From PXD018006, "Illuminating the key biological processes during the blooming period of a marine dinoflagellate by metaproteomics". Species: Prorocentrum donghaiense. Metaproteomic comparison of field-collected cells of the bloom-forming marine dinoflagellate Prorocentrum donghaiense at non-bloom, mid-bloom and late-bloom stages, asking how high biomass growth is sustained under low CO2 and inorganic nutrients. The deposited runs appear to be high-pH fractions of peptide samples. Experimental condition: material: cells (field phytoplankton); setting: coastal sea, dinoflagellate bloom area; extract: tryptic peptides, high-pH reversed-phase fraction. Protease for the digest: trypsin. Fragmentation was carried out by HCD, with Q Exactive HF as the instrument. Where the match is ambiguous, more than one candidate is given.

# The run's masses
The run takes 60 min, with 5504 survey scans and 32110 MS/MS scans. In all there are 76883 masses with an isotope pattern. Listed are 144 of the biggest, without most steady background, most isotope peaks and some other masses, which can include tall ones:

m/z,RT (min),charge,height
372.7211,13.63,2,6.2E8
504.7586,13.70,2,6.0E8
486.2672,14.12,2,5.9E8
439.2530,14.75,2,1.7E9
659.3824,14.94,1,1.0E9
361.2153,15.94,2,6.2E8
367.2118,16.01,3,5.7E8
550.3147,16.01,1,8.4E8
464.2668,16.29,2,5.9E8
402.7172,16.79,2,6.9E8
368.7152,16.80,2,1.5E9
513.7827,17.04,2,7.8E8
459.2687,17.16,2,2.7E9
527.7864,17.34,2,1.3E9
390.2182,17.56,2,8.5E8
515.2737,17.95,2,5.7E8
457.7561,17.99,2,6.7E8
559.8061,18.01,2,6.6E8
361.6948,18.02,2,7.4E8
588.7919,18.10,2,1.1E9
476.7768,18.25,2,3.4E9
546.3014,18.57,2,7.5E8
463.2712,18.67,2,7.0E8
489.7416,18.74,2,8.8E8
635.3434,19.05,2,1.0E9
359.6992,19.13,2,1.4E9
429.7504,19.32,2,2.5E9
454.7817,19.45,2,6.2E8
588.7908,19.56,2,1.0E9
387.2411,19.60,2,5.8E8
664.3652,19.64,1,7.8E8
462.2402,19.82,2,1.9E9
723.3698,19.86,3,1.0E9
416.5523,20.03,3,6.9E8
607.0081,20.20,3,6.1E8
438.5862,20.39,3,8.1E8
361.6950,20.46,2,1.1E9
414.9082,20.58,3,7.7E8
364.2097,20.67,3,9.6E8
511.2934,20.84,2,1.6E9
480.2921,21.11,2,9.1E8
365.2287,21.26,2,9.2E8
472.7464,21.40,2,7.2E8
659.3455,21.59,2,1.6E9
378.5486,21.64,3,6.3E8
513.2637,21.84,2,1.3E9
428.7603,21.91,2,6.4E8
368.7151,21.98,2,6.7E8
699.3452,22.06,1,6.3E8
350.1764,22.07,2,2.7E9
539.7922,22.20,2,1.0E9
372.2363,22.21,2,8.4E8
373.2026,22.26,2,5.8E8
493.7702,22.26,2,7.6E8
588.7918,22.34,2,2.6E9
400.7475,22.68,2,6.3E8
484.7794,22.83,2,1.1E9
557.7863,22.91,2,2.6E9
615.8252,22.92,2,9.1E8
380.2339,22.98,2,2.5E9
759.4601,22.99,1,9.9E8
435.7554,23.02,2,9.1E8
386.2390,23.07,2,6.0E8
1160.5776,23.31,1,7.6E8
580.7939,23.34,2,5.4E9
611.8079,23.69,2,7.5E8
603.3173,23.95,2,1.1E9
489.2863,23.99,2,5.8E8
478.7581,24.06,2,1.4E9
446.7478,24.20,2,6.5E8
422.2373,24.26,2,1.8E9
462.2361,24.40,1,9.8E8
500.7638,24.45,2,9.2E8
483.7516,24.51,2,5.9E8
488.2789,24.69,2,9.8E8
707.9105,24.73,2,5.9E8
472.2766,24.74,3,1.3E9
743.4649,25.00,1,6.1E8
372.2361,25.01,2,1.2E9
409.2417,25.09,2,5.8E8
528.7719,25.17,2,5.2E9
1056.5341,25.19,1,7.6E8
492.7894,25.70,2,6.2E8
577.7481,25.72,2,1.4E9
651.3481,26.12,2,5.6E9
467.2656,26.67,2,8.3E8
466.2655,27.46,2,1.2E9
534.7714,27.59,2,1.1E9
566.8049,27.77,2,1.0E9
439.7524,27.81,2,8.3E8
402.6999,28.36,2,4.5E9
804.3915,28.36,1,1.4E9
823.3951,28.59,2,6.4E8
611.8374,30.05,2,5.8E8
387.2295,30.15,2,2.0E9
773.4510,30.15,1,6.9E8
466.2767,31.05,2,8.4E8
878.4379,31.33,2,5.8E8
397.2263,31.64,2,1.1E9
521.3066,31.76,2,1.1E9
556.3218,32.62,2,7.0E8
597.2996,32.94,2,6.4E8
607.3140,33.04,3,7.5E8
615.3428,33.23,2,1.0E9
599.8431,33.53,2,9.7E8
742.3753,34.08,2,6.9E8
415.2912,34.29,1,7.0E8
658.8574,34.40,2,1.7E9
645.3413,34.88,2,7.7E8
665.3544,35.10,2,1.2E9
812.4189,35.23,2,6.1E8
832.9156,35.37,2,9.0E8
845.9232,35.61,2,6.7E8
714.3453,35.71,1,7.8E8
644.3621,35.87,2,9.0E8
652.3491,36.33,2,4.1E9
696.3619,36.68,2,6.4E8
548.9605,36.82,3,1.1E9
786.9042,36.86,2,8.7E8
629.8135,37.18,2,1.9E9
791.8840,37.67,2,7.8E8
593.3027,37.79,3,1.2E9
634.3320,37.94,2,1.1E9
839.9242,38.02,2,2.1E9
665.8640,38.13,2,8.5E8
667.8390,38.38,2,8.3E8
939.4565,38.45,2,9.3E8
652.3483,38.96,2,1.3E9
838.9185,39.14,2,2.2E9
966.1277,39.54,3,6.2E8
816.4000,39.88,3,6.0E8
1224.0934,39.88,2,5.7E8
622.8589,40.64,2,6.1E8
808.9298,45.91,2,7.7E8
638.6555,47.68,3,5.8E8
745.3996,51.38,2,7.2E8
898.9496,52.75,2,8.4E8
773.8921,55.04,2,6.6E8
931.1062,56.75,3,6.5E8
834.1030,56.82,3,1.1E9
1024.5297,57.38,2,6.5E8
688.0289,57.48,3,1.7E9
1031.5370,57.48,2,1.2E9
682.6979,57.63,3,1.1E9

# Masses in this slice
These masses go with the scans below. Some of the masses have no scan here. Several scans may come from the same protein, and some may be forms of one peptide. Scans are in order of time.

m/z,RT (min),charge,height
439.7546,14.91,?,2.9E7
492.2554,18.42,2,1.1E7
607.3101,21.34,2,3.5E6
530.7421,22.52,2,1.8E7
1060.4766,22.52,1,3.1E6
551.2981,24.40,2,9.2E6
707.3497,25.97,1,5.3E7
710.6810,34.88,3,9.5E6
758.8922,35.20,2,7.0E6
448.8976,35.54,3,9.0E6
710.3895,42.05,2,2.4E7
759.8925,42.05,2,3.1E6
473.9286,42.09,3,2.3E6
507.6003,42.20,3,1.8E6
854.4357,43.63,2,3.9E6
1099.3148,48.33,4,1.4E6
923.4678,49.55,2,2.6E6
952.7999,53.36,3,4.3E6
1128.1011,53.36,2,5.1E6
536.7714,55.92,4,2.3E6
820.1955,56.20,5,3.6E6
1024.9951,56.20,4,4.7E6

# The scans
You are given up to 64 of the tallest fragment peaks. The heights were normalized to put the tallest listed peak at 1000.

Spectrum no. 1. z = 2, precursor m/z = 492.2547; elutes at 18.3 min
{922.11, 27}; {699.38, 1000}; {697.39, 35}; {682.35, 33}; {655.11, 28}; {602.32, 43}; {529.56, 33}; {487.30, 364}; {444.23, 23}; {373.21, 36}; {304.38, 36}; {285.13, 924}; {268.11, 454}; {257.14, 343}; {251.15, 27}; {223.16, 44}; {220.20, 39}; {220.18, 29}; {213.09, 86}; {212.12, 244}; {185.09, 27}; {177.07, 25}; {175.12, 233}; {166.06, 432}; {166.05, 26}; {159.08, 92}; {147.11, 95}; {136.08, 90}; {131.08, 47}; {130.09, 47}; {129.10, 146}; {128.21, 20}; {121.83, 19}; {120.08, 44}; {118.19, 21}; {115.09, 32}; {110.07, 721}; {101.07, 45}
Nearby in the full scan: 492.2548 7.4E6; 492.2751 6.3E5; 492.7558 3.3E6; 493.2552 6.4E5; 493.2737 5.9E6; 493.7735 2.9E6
Ranked matches:
* FHPDIAQR (95%)
What each peak is: 101.07 immonium Q, 110.07 immonium H, 120.08 immonium F, 175.12 y1, 185.09 internal PD-28, 213.09 internal PD, 257.14 a2, 285.13 b2, 487.30 y4, 602.32 y5, 682.35 y6-17, 699.38 y6

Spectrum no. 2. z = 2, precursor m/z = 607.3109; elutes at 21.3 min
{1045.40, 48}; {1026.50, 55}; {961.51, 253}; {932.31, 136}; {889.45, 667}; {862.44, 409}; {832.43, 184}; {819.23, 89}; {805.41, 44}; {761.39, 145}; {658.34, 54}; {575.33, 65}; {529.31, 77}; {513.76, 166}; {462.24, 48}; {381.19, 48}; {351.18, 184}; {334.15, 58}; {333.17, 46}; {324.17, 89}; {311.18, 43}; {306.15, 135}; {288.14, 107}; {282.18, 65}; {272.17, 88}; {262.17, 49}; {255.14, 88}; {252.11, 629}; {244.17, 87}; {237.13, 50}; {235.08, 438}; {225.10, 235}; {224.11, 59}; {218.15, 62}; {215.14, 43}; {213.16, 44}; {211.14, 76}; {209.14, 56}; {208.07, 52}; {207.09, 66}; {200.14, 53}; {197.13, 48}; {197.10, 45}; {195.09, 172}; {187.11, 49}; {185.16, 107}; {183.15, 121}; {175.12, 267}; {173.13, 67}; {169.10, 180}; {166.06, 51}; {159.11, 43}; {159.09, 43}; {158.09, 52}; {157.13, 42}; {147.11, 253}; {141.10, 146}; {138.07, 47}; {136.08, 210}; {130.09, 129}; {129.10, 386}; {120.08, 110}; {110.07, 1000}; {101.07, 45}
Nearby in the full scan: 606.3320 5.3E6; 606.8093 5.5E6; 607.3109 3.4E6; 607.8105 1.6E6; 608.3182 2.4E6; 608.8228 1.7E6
Ranked matches:
* NHVGFESAVPR with an M+1 precursor (99%)
What each peak is: 110.07 immonium H, 120.08 immonium F, 158.09 y1-17, 175.12 y1, 197.13 internal VP, 209.14 internal HV-28, 224.11 a2, 235.08 b2-17, 237.13 internal HV, 252.11 b2, 255.14 y2-17, 272.17 y2, 333.17 b3-18, 334.15 b3-17, 351.18 b3, 529.31 y5, 658.34 y6, 805.41 y7, 862.44 y8, 961.51 y9

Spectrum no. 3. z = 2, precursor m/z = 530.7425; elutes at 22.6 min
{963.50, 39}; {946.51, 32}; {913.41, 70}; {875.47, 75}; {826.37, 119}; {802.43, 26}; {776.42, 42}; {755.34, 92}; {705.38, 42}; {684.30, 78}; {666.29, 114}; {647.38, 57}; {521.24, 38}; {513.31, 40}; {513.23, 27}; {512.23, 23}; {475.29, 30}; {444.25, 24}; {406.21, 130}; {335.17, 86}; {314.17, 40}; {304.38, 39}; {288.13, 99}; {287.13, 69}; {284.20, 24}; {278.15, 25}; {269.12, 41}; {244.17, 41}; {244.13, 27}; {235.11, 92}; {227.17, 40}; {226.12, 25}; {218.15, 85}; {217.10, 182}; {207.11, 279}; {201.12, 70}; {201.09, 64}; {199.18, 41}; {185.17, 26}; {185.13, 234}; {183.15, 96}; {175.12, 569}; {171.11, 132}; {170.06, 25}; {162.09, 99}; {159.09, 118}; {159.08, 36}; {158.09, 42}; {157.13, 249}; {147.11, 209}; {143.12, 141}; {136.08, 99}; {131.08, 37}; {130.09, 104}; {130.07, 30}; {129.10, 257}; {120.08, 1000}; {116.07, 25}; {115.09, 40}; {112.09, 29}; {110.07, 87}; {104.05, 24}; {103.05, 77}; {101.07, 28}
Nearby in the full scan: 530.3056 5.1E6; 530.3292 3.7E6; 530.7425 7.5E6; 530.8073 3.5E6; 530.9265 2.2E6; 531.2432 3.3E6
Ranked matches:
* FSAAYDAGMK (99%)
What each peak is: 104.05 immonium M, 120.08 immonium F, 129.10 y1-18, 130.09 y1-17, 131.08 internal SA-28, 136.08 immonium Y, 147.11 y1, 159.08 internal SA, 207.11 a2, 217.10 b2-18, 235.11 b2, 278.15 y2, 288.13 b3-18, 335.17 y3, 406.21 y4, 521.24 y5, 666.29 y6-18, 684.30 y6, 755.34 y7, 826.37 y8, 913.41 y9

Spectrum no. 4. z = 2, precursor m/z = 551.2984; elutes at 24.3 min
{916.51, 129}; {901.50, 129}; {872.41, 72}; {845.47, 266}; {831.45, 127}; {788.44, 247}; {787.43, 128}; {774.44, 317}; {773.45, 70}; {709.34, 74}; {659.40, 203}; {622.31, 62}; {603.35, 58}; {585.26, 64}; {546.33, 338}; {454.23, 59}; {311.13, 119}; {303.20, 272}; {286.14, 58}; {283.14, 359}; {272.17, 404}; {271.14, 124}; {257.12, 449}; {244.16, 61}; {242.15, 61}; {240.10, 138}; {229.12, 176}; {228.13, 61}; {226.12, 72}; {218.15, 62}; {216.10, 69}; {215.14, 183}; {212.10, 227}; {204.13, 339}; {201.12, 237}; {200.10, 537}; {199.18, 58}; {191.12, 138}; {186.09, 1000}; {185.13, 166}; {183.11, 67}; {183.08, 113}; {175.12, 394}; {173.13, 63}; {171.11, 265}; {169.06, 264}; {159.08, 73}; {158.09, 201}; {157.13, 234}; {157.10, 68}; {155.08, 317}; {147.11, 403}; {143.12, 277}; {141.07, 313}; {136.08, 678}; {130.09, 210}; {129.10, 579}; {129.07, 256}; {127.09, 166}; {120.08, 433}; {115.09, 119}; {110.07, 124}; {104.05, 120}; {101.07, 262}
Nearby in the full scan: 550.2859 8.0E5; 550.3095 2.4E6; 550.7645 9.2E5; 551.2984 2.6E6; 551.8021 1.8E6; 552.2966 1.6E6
Ranked matches:
* ANAADLGSVVGK (99%)
What each peak is: 129.10 y1-18, 130.09 y1-17, 147.11 y1, 158.09 a2, 169.06 b2-17, 186.09 b2, 204.13 y2, 240.10 b3-17, 257.12 b3, 286.14 internal DLG, 303.20 y3, 311.13 b4-17, 546.33 y6, 774.44 y8, 845.47 y9, 916.51 y10

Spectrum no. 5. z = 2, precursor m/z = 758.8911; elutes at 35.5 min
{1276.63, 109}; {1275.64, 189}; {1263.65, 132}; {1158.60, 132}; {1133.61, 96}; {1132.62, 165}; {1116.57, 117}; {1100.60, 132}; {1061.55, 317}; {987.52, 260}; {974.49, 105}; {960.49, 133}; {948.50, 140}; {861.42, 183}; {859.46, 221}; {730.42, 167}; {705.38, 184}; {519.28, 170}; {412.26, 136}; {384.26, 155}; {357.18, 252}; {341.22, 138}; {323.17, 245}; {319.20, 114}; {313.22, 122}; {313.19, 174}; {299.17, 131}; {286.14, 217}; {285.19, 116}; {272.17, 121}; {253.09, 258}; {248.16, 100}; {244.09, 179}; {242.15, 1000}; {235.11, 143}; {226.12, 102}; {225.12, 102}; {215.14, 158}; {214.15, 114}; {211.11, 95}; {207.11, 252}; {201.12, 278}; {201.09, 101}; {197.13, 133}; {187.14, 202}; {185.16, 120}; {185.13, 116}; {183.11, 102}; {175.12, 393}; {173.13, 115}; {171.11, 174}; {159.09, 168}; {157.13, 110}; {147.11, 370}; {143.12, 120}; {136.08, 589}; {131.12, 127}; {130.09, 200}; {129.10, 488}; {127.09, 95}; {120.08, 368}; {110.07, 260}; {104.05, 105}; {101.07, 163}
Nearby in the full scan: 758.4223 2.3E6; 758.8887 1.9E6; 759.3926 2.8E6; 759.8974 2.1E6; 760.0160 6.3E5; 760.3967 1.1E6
Ranked matches:
* IQDVTVEMAINGAR (85%)
What each peak is: 101.07 immonium Q, 104.05 immonium M, 175.12 y1, 214.15 a2, 225.12 b2-17, 242.15 b2, 299.17 internal AIN, 357.18 b3, 861.42 y8, 960.49 y9, 1275.64 y12

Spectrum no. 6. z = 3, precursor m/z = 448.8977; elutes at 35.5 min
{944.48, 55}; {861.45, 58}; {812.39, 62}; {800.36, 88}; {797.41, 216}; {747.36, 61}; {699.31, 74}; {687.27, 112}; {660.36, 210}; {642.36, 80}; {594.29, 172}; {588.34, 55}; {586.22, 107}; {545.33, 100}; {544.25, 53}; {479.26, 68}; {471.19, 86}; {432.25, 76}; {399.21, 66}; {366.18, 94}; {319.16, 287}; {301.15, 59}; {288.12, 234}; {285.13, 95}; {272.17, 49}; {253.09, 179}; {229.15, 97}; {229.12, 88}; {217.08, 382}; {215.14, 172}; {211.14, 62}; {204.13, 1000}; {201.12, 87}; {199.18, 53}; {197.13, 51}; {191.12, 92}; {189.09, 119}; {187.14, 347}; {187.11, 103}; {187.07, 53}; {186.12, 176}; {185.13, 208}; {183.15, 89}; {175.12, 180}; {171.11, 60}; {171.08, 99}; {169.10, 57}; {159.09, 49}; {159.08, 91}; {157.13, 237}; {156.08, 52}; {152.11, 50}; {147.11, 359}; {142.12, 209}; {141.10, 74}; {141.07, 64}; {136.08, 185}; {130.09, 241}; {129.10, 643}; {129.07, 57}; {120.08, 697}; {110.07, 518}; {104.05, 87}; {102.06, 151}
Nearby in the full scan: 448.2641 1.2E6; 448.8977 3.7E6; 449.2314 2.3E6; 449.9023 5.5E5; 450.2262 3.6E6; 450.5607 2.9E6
Ranked matches:
* ITDAFHDLIDGK (99%)
What each peak is: 110.07 immonium H, 120.08 immonium F, 129.10 y1-18, 130.09 y1-17, 147.11 y1, 159.08 internal DA-28, 186.12 y2-18, 187.07 internal DA, 187.11 y2-17, 187.14 a2, 189.09 internal TD-28, 197.13 b2-18, 201.12 internal DL-28, 204.13 y2, 215.14 b2, 217.08 internal TD, 229.12 internal DL, 253.09 internal HD, 285.13 internal FH, 288.12 internal TDA, 301.15 y3-18, 319.16 y3, 366.18 internal HDL, 399.21 y7^2, 432.25 y4, 479.26 internal HDLI, 545.33 y5, 660.36 y6, 797.41 y7, 800.36 b7, 944.48 y8

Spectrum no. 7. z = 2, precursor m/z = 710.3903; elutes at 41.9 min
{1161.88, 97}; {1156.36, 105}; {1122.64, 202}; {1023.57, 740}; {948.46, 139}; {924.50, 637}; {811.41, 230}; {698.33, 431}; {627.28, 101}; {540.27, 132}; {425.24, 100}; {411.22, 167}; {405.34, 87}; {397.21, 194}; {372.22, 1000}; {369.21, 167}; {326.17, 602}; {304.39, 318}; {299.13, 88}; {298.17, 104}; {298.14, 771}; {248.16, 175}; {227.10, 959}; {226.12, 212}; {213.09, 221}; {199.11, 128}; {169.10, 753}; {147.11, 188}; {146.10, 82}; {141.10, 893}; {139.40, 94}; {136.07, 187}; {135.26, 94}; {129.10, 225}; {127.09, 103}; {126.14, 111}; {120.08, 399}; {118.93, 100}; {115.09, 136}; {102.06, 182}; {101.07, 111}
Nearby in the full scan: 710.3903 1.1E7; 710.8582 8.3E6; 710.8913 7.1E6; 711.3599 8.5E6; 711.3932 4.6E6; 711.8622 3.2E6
Ranked matches:
* APEVVLLASEYTK (99%)
What each peak is: 102.06 immonium E, 129.10 y1-18, 136.07 immonium Y, 141.10 a2, 147.11 y1, 169.10 b2, 199.11 internal PE-28, 227.10 internal PE, 248.16 y2, 298.14 b3, 326.17 internal PEV, 369.21 a4, 397.21 b4, 411.22 y3, 425.24 internal PEVV, 540.27 y4, 698.33 y6, 811.41 y7, 924.50 y8, 1023.57 y9, 1122.64 y10

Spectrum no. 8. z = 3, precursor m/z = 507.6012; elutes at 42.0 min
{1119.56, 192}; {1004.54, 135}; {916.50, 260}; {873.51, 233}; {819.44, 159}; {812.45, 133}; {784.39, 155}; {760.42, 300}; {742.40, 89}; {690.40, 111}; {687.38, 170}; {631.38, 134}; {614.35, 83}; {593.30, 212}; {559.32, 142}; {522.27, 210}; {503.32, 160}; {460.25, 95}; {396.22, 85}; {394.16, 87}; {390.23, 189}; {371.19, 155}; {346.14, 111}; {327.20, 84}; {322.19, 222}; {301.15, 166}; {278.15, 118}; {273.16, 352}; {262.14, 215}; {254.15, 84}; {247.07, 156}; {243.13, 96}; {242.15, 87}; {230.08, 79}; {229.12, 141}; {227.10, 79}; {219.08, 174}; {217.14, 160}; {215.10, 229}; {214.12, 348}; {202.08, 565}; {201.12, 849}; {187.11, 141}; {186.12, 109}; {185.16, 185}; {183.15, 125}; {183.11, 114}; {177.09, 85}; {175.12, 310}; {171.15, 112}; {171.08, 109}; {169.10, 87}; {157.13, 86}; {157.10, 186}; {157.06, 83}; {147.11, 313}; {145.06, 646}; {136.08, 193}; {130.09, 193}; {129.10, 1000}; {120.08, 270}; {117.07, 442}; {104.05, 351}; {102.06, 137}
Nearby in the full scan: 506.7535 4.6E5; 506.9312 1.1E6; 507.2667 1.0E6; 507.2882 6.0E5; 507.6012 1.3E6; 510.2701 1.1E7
Ranked matches:
* SGGVVDMLEQLKDK with an M+2 precursor (99%)
What each peak is: 102.06 immonium E, 104.05 immonium M, 117.07 a2, 129.10 y1-18, 130.09 y1-17, 145.06 b2, 147.11 y1, 187.11 y3-17^2, 202.08 b3, 214.12 internal GGV, 262.14 y2, 273.16 a4, 301.15 b4, 346.14 internal VDM, 371.19 internal LEQ, 390.23 y3, 503.32 y4, 614.35 y5-17, 631.38 y5, 742.40 y6-18, 760.42 y6, 873.51 y7, 1004.54 y8, 1119.56 y9

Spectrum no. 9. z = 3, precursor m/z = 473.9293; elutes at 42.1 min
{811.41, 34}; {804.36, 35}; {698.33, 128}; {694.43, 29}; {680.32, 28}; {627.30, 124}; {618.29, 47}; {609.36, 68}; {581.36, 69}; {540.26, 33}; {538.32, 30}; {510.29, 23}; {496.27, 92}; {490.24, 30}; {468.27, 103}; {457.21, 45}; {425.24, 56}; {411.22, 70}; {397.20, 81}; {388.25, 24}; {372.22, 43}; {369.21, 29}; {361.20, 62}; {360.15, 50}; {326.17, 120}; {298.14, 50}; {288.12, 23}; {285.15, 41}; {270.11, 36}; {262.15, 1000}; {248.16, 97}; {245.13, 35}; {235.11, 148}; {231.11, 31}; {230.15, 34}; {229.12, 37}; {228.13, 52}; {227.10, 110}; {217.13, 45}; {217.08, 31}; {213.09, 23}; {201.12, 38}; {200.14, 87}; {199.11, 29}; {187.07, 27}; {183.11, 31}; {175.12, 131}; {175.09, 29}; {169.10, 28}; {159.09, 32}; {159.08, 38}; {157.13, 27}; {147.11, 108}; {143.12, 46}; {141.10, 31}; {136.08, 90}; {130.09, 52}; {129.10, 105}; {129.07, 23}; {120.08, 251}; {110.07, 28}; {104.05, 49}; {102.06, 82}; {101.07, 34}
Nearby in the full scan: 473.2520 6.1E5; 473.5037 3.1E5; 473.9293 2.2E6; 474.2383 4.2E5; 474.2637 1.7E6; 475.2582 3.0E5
The same neutral mass as scan 7, at another charge and at about the same time. Recurring here: scan 7's b3, b4, y1, y2, y3, y4, y6 and y7.
Ranked matches:
* APEVVLLASEYTK (99%)
What each peak is: 102.06 immonium E, 129.10 y1-18, 130.09 y1-17, 136.08 immonium Y, 141.10 a2, 147.11 y1, 169.10 b2, 230.15 y2-18, 248.16 y2, 270.11 internal ASE-18, 288.12 internal ASE, 298.14 b3, 326.17 internal PEV, 369.21 a4, 397.20 b4, 411.22 y3, 425.24 internal PEVV, 496.27 b5, 538.32 internal PEVVL, 540.26 y4, 609.36 b6, 627.30 y5, 680.32 y6-18, 698.33 y6, 811.41 y7

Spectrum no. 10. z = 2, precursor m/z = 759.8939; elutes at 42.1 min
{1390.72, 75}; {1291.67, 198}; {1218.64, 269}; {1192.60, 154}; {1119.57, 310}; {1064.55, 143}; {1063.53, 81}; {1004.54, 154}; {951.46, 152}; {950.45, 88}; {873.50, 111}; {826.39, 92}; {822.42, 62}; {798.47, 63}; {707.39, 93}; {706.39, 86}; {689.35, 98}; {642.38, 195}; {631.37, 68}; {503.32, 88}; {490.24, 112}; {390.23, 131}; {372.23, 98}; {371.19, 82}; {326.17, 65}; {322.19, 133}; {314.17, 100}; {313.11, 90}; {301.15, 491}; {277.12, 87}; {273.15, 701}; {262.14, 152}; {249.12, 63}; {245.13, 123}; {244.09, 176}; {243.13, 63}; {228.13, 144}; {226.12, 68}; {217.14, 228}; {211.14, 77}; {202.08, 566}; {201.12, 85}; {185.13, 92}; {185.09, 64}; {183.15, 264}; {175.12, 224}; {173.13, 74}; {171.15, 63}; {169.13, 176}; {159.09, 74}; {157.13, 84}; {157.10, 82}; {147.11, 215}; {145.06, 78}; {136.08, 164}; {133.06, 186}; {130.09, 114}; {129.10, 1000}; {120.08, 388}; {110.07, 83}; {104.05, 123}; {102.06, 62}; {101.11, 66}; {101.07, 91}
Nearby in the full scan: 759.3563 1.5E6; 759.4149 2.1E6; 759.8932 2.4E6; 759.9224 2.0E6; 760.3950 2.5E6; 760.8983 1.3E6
Ranked matches:
* SGGVVDMLEQLKDK (99%)
What each peak is: 101.07 immonium Q, 101.11 immonium K, 102.06 immonium E, 104.05 immonium M, 129.10 y1-18, 130.09 y1-17, 145.06 b2, 147.11 y1, 202.08 b3, 262.14 y2, 273.15 a4, 301.15 b4, 314.17 internal VVD, 371.19 internal LEQ, 390.23 y3, 503.32 y4, 631.37 y5, 873.50 y7, 1004.54 y8, 1119.57 y9, 1218.64 y10

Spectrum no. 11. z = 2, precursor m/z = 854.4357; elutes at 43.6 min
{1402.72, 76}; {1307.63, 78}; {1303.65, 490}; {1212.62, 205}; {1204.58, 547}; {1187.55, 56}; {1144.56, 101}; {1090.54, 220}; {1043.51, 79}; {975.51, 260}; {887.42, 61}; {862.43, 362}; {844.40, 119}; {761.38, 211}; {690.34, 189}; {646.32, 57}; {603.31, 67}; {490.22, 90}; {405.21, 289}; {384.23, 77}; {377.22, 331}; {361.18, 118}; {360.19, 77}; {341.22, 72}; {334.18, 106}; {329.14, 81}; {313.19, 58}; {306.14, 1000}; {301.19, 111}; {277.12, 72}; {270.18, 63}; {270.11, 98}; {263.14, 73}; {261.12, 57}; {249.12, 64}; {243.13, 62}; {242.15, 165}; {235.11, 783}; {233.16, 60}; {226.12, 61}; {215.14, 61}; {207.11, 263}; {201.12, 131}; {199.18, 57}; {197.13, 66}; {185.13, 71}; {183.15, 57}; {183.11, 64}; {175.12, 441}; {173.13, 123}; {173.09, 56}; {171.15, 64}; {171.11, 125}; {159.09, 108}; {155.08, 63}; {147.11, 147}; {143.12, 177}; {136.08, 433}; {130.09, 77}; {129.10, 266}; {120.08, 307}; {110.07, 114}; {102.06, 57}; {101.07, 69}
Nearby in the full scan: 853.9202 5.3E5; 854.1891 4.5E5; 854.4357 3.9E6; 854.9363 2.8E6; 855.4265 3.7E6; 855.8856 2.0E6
Ranked matches:
* YAAVVNDLTASIEADR (75%)
What each peak is: 102.06 immonium E, 136.08 immonium Y, 143.12 internal AV-28, 155.08 internal TA-18, 171.11 internal AV, 173.09 internal TA, 173.13 internal SI-28, 175.12 y1, 183.11 internal SI-18, 197.13 internal LT-18, 201.12 internal SI, 207.11 a2, 215.14 internal LT, 235.11 b2, 242.15 internal AAV, 243.13 internal IE, 270.18 internal AVV, 306.14 b3, 313.19 internal VVN, 329.14 internal VND, 341.22 internal AAVV, 361.18 y3, 377.22 a4, 405.21 b4, 490.22 y4, 603.31 y5, 690.34 y6, 761.38 y7, 862.43 y8, 975.51 y9, 1090.54 y10, 1187.55 y11-17, 1204.58 y11, 1303.65 y12, 1402.72 y13

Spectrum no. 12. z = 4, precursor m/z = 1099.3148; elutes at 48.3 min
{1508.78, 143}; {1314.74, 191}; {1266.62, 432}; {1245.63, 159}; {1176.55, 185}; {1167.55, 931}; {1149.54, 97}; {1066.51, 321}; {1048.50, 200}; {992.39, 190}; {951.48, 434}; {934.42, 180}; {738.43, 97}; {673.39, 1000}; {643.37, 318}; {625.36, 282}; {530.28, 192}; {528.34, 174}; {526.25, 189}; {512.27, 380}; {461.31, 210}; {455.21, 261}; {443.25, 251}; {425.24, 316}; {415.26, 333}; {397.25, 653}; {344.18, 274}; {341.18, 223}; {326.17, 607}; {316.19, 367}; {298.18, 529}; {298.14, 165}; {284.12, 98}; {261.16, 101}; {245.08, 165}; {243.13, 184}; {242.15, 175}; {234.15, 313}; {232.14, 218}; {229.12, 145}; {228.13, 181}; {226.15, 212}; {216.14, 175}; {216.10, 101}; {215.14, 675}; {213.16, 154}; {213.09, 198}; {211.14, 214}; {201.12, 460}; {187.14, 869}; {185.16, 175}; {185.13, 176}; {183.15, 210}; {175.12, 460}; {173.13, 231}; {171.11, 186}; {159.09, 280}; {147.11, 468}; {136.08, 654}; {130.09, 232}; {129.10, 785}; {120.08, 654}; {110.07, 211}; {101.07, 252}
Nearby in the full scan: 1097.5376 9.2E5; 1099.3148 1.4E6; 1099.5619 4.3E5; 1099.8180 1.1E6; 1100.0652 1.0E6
Ranked matches: no peptide assigned

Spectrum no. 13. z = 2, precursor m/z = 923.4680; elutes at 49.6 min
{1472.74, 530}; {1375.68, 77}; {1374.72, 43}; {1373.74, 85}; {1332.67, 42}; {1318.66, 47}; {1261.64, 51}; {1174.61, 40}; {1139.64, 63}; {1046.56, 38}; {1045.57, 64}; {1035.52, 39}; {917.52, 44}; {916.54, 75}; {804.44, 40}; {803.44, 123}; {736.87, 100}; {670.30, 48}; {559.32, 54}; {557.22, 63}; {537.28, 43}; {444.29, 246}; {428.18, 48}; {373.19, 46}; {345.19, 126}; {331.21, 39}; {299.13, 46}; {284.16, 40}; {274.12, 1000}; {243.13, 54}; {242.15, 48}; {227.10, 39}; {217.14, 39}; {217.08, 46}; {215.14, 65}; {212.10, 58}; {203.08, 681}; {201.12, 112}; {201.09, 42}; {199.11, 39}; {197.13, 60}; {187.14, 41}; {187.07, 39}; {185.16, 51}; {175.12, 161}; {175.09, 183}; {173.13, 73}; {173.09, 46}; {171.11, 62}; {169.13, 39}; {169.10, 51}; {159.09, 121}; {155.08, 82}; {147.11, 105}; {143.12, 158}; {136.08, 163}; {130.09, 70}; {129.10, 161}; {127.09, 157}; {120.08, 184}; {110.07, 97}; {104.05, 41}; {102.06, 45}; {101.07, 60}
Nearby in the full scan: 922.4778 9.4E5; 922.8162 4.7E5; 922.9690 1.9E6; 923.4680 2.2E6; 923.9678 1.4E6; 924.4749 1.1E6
Ranked matches:
* AMAVPGGSEEIMLDLGVR with an M+1 precursor (99%)
What each peak is: 102.06 immonium E, 104.05 immonium M, 127.09 internal PG-28, 143.12 internal AV-28, 155.08 internal PG, 169.13 internal VP-28, 171.11 internal AV, 175.09 a2, 175.12 y1, 197.13 internal VP, 203.08 b2, 212.10 internal PGG, 215.14 internal EI-28, 217.08 internal SE, 243.13 internal EI, 274.12 b3, 299.13 internal PGGS, 331.21 y3, 345.19 a4, 373.19 b4, 428.18 internal PGGSE, 444.29 y4, 557.22 internal PGGSEE, 559.32 y5, 736.87 y14^2, 803.44 y7, 916.54 y8, 1045.57 y9, 1174.61 y10, 1261.64 y11, 1318.66 y12, 1375.68 y13, 1472.74 y14

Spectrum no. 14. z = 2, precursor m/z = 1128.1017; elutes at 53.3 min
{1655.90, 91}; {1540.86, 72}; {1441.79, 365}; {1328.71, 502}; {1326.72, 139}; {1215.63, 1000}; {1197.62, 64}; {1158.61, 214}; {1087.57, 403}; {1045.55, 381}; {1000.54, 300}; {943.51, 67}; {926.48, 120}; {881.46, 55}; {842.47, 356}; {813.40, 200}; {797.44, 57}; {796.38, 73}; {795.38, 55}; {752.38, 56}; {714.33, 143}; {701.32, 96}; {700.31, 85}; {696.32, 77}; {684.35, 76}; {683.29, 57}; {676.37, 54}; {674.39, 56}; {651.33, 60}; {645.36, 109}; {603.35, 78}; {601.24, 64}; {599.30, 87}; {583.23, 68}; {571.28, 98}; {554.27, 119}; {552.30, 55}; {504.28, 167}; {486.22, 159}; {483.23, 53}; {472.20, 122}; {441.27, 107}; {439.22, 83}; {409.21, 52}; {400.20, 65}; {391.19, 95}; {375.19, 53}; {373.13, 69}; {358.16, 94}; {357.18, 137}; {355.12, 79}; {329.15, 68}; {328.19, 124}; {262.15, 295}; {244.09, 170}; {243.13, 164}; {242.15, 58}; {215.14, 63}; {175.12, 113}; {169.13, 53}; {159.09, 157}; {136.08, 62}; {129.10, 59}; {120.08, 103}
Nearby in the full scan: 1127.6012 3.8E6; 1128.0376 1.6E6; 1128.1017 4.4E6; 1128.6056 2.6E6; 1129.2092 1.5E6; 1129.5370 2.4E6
Ranked matches: unknown

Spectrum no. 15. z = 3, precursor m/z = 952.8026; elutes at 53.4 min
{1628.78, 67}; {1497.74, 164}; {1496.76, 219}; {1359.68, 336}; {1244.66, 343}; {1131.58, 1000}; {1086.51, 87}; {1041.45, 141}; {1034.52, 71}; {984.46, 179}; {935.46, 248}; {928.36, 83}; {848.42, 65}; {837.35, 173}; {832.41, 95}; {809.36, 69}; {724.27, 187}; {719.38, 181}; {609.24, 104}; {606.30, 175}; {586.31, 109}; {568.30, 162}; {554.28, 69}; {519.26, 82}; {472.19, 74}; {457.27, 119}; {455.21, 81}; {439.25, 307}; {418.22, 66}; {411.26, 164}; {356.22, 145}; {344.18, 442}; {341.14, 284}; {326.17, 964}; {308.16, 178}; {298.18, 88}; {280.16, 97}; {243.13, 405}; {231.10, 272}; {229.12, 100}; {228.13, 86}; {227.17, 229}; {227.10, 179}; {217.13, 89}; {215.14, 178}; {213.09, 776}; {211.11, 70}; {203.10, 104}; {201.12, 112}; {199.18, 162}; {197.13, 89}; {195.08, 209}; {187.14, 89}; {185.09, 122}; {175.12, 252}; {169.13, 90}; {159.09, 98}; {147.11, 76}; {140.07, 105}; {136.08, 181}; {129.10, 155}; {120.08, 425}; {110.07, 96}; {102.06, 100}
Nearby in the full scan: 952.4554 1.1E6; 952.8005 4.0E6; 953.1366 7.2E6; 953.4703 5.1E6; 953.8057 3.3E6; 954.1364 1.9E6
Ranked matches:
* Q(deam)TLLEVGFPENMHDLPVSELSTGWR (99%)
What each peak is: 102.06 a1, 110.07 immonium H, 120.08 immonium F, 159.09 immonium W, 169.13 internal PV-28, 175.12 y1, 187.14 internal TL-28, 197.13 internal PV, 199.18 internal LL-28, 201.12 internal LS, 203.10 a2, 211.11 internal EV-18, 213.09 b2-18, 215.14 internal TL, 227.10 internal PE, 227.17 internal LL, 229.12 internal EV, 231.10 b2, 243.13 internal LE, 326.17 b3-18, 341.14 internal PEN, 344.18 b3, 356.22 internal LLE, 418.22 y3, 439.25 b4-18, 457.27 b4, 472.19 internal PENM, 519.26 y4, 568.30 b5-18, 586.31 b5, 606.30 y5, 609.24 internal PENMH, 719.38 y6, 724.27 internal PENMHD, 848.42 y7, 935.46 y8, 984.46 y17^2, 1034.52 y9, 1086.51 y19^2, 1131.58 y10, 1244.66 y11, 1359.68 y12, 1496.76 y13

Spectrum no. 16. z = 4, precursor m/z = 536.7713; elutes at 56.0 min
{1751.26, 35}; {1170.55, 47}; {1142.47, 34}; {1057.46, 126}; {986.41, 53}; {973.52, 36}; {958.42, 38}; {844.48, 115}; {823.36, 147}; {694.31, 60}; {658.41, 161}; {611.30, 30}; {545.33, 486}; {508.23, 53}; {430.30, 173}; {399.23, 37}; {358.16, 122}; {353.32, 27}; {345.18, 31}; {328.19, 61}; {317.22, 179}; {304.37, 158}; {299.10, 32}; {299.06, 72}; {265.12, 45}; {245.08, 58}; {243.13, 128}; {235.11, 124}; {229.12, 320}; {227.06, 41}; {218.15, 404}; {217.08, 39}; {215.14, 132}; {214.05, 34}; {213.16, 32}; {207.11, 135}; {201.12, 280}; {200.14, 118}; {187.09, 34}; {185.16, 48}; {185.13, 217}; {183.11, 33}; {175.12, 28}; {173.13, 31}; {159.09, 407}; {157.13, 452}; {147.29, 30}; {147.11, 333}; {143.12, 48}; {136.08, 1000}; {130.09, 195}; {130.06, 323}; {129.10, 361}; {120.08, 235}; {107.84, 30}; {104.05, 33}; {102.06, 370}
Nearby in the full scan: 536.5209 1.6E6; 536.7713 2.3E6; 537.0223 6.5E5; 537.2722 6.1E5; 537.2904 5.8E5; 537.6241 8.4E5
Ranked matches:
* KSEYWEYALEDALDLVAK with an M+1 precursor (99%)
What each peak is: 102.06 immonium E, 129.10 y1-18, 130.09 y1-17, 136.08 immonium Y, 147.11 y1, 157.13 internal AL-28, 159.09 immonium W, 185.13 internal AL, 185.16 internal LV-28, 200.14 y2-18, 201.12 y2-17, 207.11 internal YA-28, 213.16 internal LV, 215.14 internal LE-28, 218.15 y2, 227.06 internal ED-18, 229.12 internal LD, 235.11 internal YA, 243.13 internal LE, 245.08 internal ED, 317.22 y3, 328.19 internal DLV, 345.18 b3, 358.16 internal LED, 430.30 y4, 508.23 b4, 545.33 y5, 658.41 y6, 694.31 b5, 823.36 b6, 844.48 y8, 958.42 a7, 973.52 y9, 986.41 b7, 1057.46 b8, 1170.55 b9

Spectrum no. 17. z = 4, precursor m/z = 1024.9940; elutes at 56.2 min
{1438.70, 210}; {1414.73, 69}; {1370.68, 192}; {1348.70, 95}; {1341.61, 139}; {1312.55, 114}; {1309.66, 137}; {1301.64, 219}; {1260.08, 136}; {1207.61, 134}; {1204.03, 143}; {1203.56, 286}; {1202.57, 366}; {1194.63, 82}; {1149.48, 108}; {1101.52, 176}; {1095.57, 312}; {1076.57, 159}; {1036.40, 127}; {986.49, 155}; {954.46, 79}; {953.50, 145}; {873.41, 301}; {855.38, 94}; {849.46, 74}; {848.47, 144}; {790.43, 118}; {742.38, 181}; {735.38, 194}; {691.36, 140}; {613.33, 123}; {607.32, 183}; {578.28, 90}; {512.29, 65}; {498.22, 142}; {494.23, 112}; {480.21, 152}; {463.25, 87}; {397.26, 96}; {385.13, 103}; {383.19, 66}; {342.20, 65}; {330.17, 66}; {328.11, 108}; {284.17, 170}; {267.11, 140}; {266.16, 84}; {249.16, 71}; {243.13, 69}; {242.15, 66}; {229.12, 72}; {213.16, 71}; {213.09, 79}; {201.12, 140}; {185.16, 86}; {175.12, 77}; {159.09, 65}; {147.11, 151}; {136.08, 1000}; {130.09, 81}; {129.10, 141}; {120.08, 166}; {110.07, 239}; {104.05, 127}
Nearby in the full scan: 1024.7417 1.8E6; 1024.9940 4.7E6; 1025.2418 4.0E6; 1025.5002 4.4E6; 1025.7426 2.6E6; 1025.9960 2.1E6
Ranked matches:
* HENLIQILDMYPPDHPDFDDIYIVTDLMETDLHK with an M+1 precursor (99%)
What each peak is: 104.05 immonium M, 110.07 immonium H, 120.08 immonium F, 129.10 y1-18, 130.09 y1-17, 136.08 immonium Y, 147.11 y1, 185.16 internal IV-28, 201.12 internal VT, 213.09 internal PD, 213.16 internal IV, 229.12 internal LD, 242.15 internal IQ, 266.16 y2-18, 267.11 b2, 284.17 y2, 330.17 internal TDL, 342.20 internal ILD, 397.26 y3, 494.23 b4, 512.29 y4, 607.32 b5, 613.33 y5, 735.38 b6, 742.38 y6, 848.47 b7, 873.41 y7, 986.49 y8, 1076.57 b9, 1101.52 y9, 1202.57 y10, 1207.61 b10, 1260.08 b21^2, 1301.64 y11, 1341.61 b22^2, 1370.68 b11, 1414.73 y12

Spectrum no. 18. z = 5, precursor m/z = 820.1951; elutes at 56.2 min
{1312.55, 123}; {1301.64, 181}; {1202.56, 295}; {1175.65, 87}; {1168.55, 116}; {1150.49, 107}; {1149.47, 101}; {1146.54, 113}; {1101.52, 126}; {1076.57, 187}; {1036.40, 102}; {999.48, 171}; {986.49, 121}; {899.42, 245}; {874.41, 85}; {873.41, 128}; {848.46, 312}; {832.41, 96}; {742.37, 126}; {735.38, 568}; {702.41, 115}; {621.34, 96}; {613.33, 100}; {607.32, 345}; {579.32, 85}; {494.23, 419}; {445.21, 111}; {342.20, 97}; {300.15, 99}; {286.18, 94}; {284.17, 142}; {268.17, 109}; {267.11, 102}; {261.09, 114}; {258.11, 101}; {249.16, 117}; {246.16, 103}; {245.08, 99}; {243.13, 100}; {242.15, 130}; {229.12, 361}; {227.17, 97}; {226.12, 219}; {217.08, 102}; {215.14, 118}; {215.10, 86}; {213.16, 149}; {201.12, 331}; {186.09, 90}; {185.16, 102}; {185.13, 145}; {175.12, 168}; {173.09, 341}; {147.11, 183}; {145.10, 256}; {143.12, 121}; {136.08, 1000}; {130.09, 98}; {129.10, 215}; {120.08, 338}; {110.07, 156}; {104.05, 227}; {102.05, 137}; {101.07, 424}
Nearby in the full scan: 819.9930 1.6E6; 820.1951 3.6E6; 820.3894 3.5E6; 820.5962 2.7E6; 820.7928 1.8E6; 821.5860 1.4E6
Ranked matches:
* HENLIQILDMYPPDHPDFDDIYIVTDLMETDLHK with an M+1 precursor (90%)
What each peak is: 101.07 immonium Q, 102.05 immonium E, 104.05 immonium M, 110.07 immonium H, 120.08 immonium F, 129.10 y1-18, 130.09 y1-17, 136.08 immonium Y, 147.11 y1, 185.16 internal IV-28, 201.12 internal VT, 213.16 internal IV, 217.08 internal TD, 227.17 internal LI, 229.12 internal LD, 242.15 internal IQ, 261.09 internal ME, 267.11 b2, 284.17 y2, 342.20 internal ILD, 494.23 b4, 579.32 a5, 607.32 b5, 613.33 y5, 735.38 b6, 742.37 y6, 848.46 b7, 873.41 y7, 986.49 y8, 1076.57 b9, 1101.52 y9, 1202.56 y10, 1301.64 y11

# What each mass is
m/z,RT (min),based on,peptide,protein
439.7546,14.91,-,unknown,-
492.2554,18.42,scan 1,FHPDIAQR,Mitogen-activated protein kinase (A0ABN9USA2)
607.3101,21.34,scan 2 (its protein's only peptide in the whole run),NHVGFESAVPR with an M+1 precursor,Uncharacterized protein (A0ABN9TCJ4) (rests on one peptide)
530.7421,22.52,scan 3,FSAAYDAGMK,Citrate synthase (A0ABN9WCP8)
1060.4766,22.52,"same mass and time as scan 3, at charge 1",FSAAYDAGMK,Citrate synthase (A0ABN9WCP8)
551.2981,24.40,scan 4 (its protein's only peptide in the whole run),ANAADLGSVVGK,Uncharacterized protein (A0ABN9XAS9) (rests on one peptide)
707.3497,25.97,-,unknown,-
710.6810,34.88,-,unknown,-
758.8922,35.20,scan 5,IQDVTVEMAINGAR,Citrate synthase (A0ABN9WCP8)
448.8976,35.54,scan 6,ITDAFHDLIDGK,Mitogen-activated protein kinase (A0ABN9USA2)
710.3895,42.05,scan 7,APEVVLLASEYTK,Mitogen-activated protein kinase (A0ABN9USA2)
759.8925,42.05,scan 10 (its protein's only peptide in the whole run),SGGVVDMLEQLKDK,Uncharacterized protein (A0ABN9TIW1) (rests on one peptide)
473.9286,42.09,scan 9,APEVVLLASEYTK,Mitogen-activated protein kinase (A0ABN9USA2)
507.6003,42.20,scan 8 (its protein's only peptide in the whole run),SGGVVDMLEQLKDK with an M+2 precursor,Uncharacterized protein (A0ABN9TIW1) (rests on one peptide)
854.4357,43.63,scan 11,YAAVVNDLTASIEADR (uncertain),-
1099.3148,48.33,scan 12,unknown,-
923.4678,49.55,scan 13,AMAVPGGSEEIMLDLGVR with an M+1 precursor,Acyl-CoA dehydrogenase (A0ABN9S617)
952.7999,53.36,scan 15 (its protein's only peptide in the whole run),Q(deam)TLLEVGFPENMHDLPVSELSTGWR,ABC transporter domain-containing protein (A0ABN9UY35) (rests on one peptide)
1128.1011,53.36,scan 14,unknown,-
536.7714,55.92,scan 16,KSEYWEYALEDALDLVAK with an M+1 precursor,Citrate synthase (A0ABN9WCP8)
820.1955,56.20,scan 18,HENLIQILDMYPPDHPDFDDIYIVTDLMETDLHK with an M+1 precursor,Mitogen-activated protein kinase (A0ABN9USA2)
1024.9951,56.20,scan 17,HENLIQILDMYPPDHPDFDDIYIVTDLMETDLHK with an M+1 precursor,Mitogen-activated protein kinase (A0ABN9USA2)

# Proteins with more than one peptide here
- Scans 1, 6, 7, 9, 17 and 18: 4 peptides of Mitogen-activated protein kinase (PCOR1329_LOCUS51119, A0ABN9USA2, Prorocentrum cordatum). These scans cover residues 52-63, 77-110, 191-203 and 351-358 of its 373 residues.
- Scans 3, 5 and 16: 3 peptides of Citrate synthase (PCOR1329_LOCUS66132, A0ABN9WCP8, Prorocentrum cordatum). These scans cover residues 63-76 and 184-211 of its 467 residues.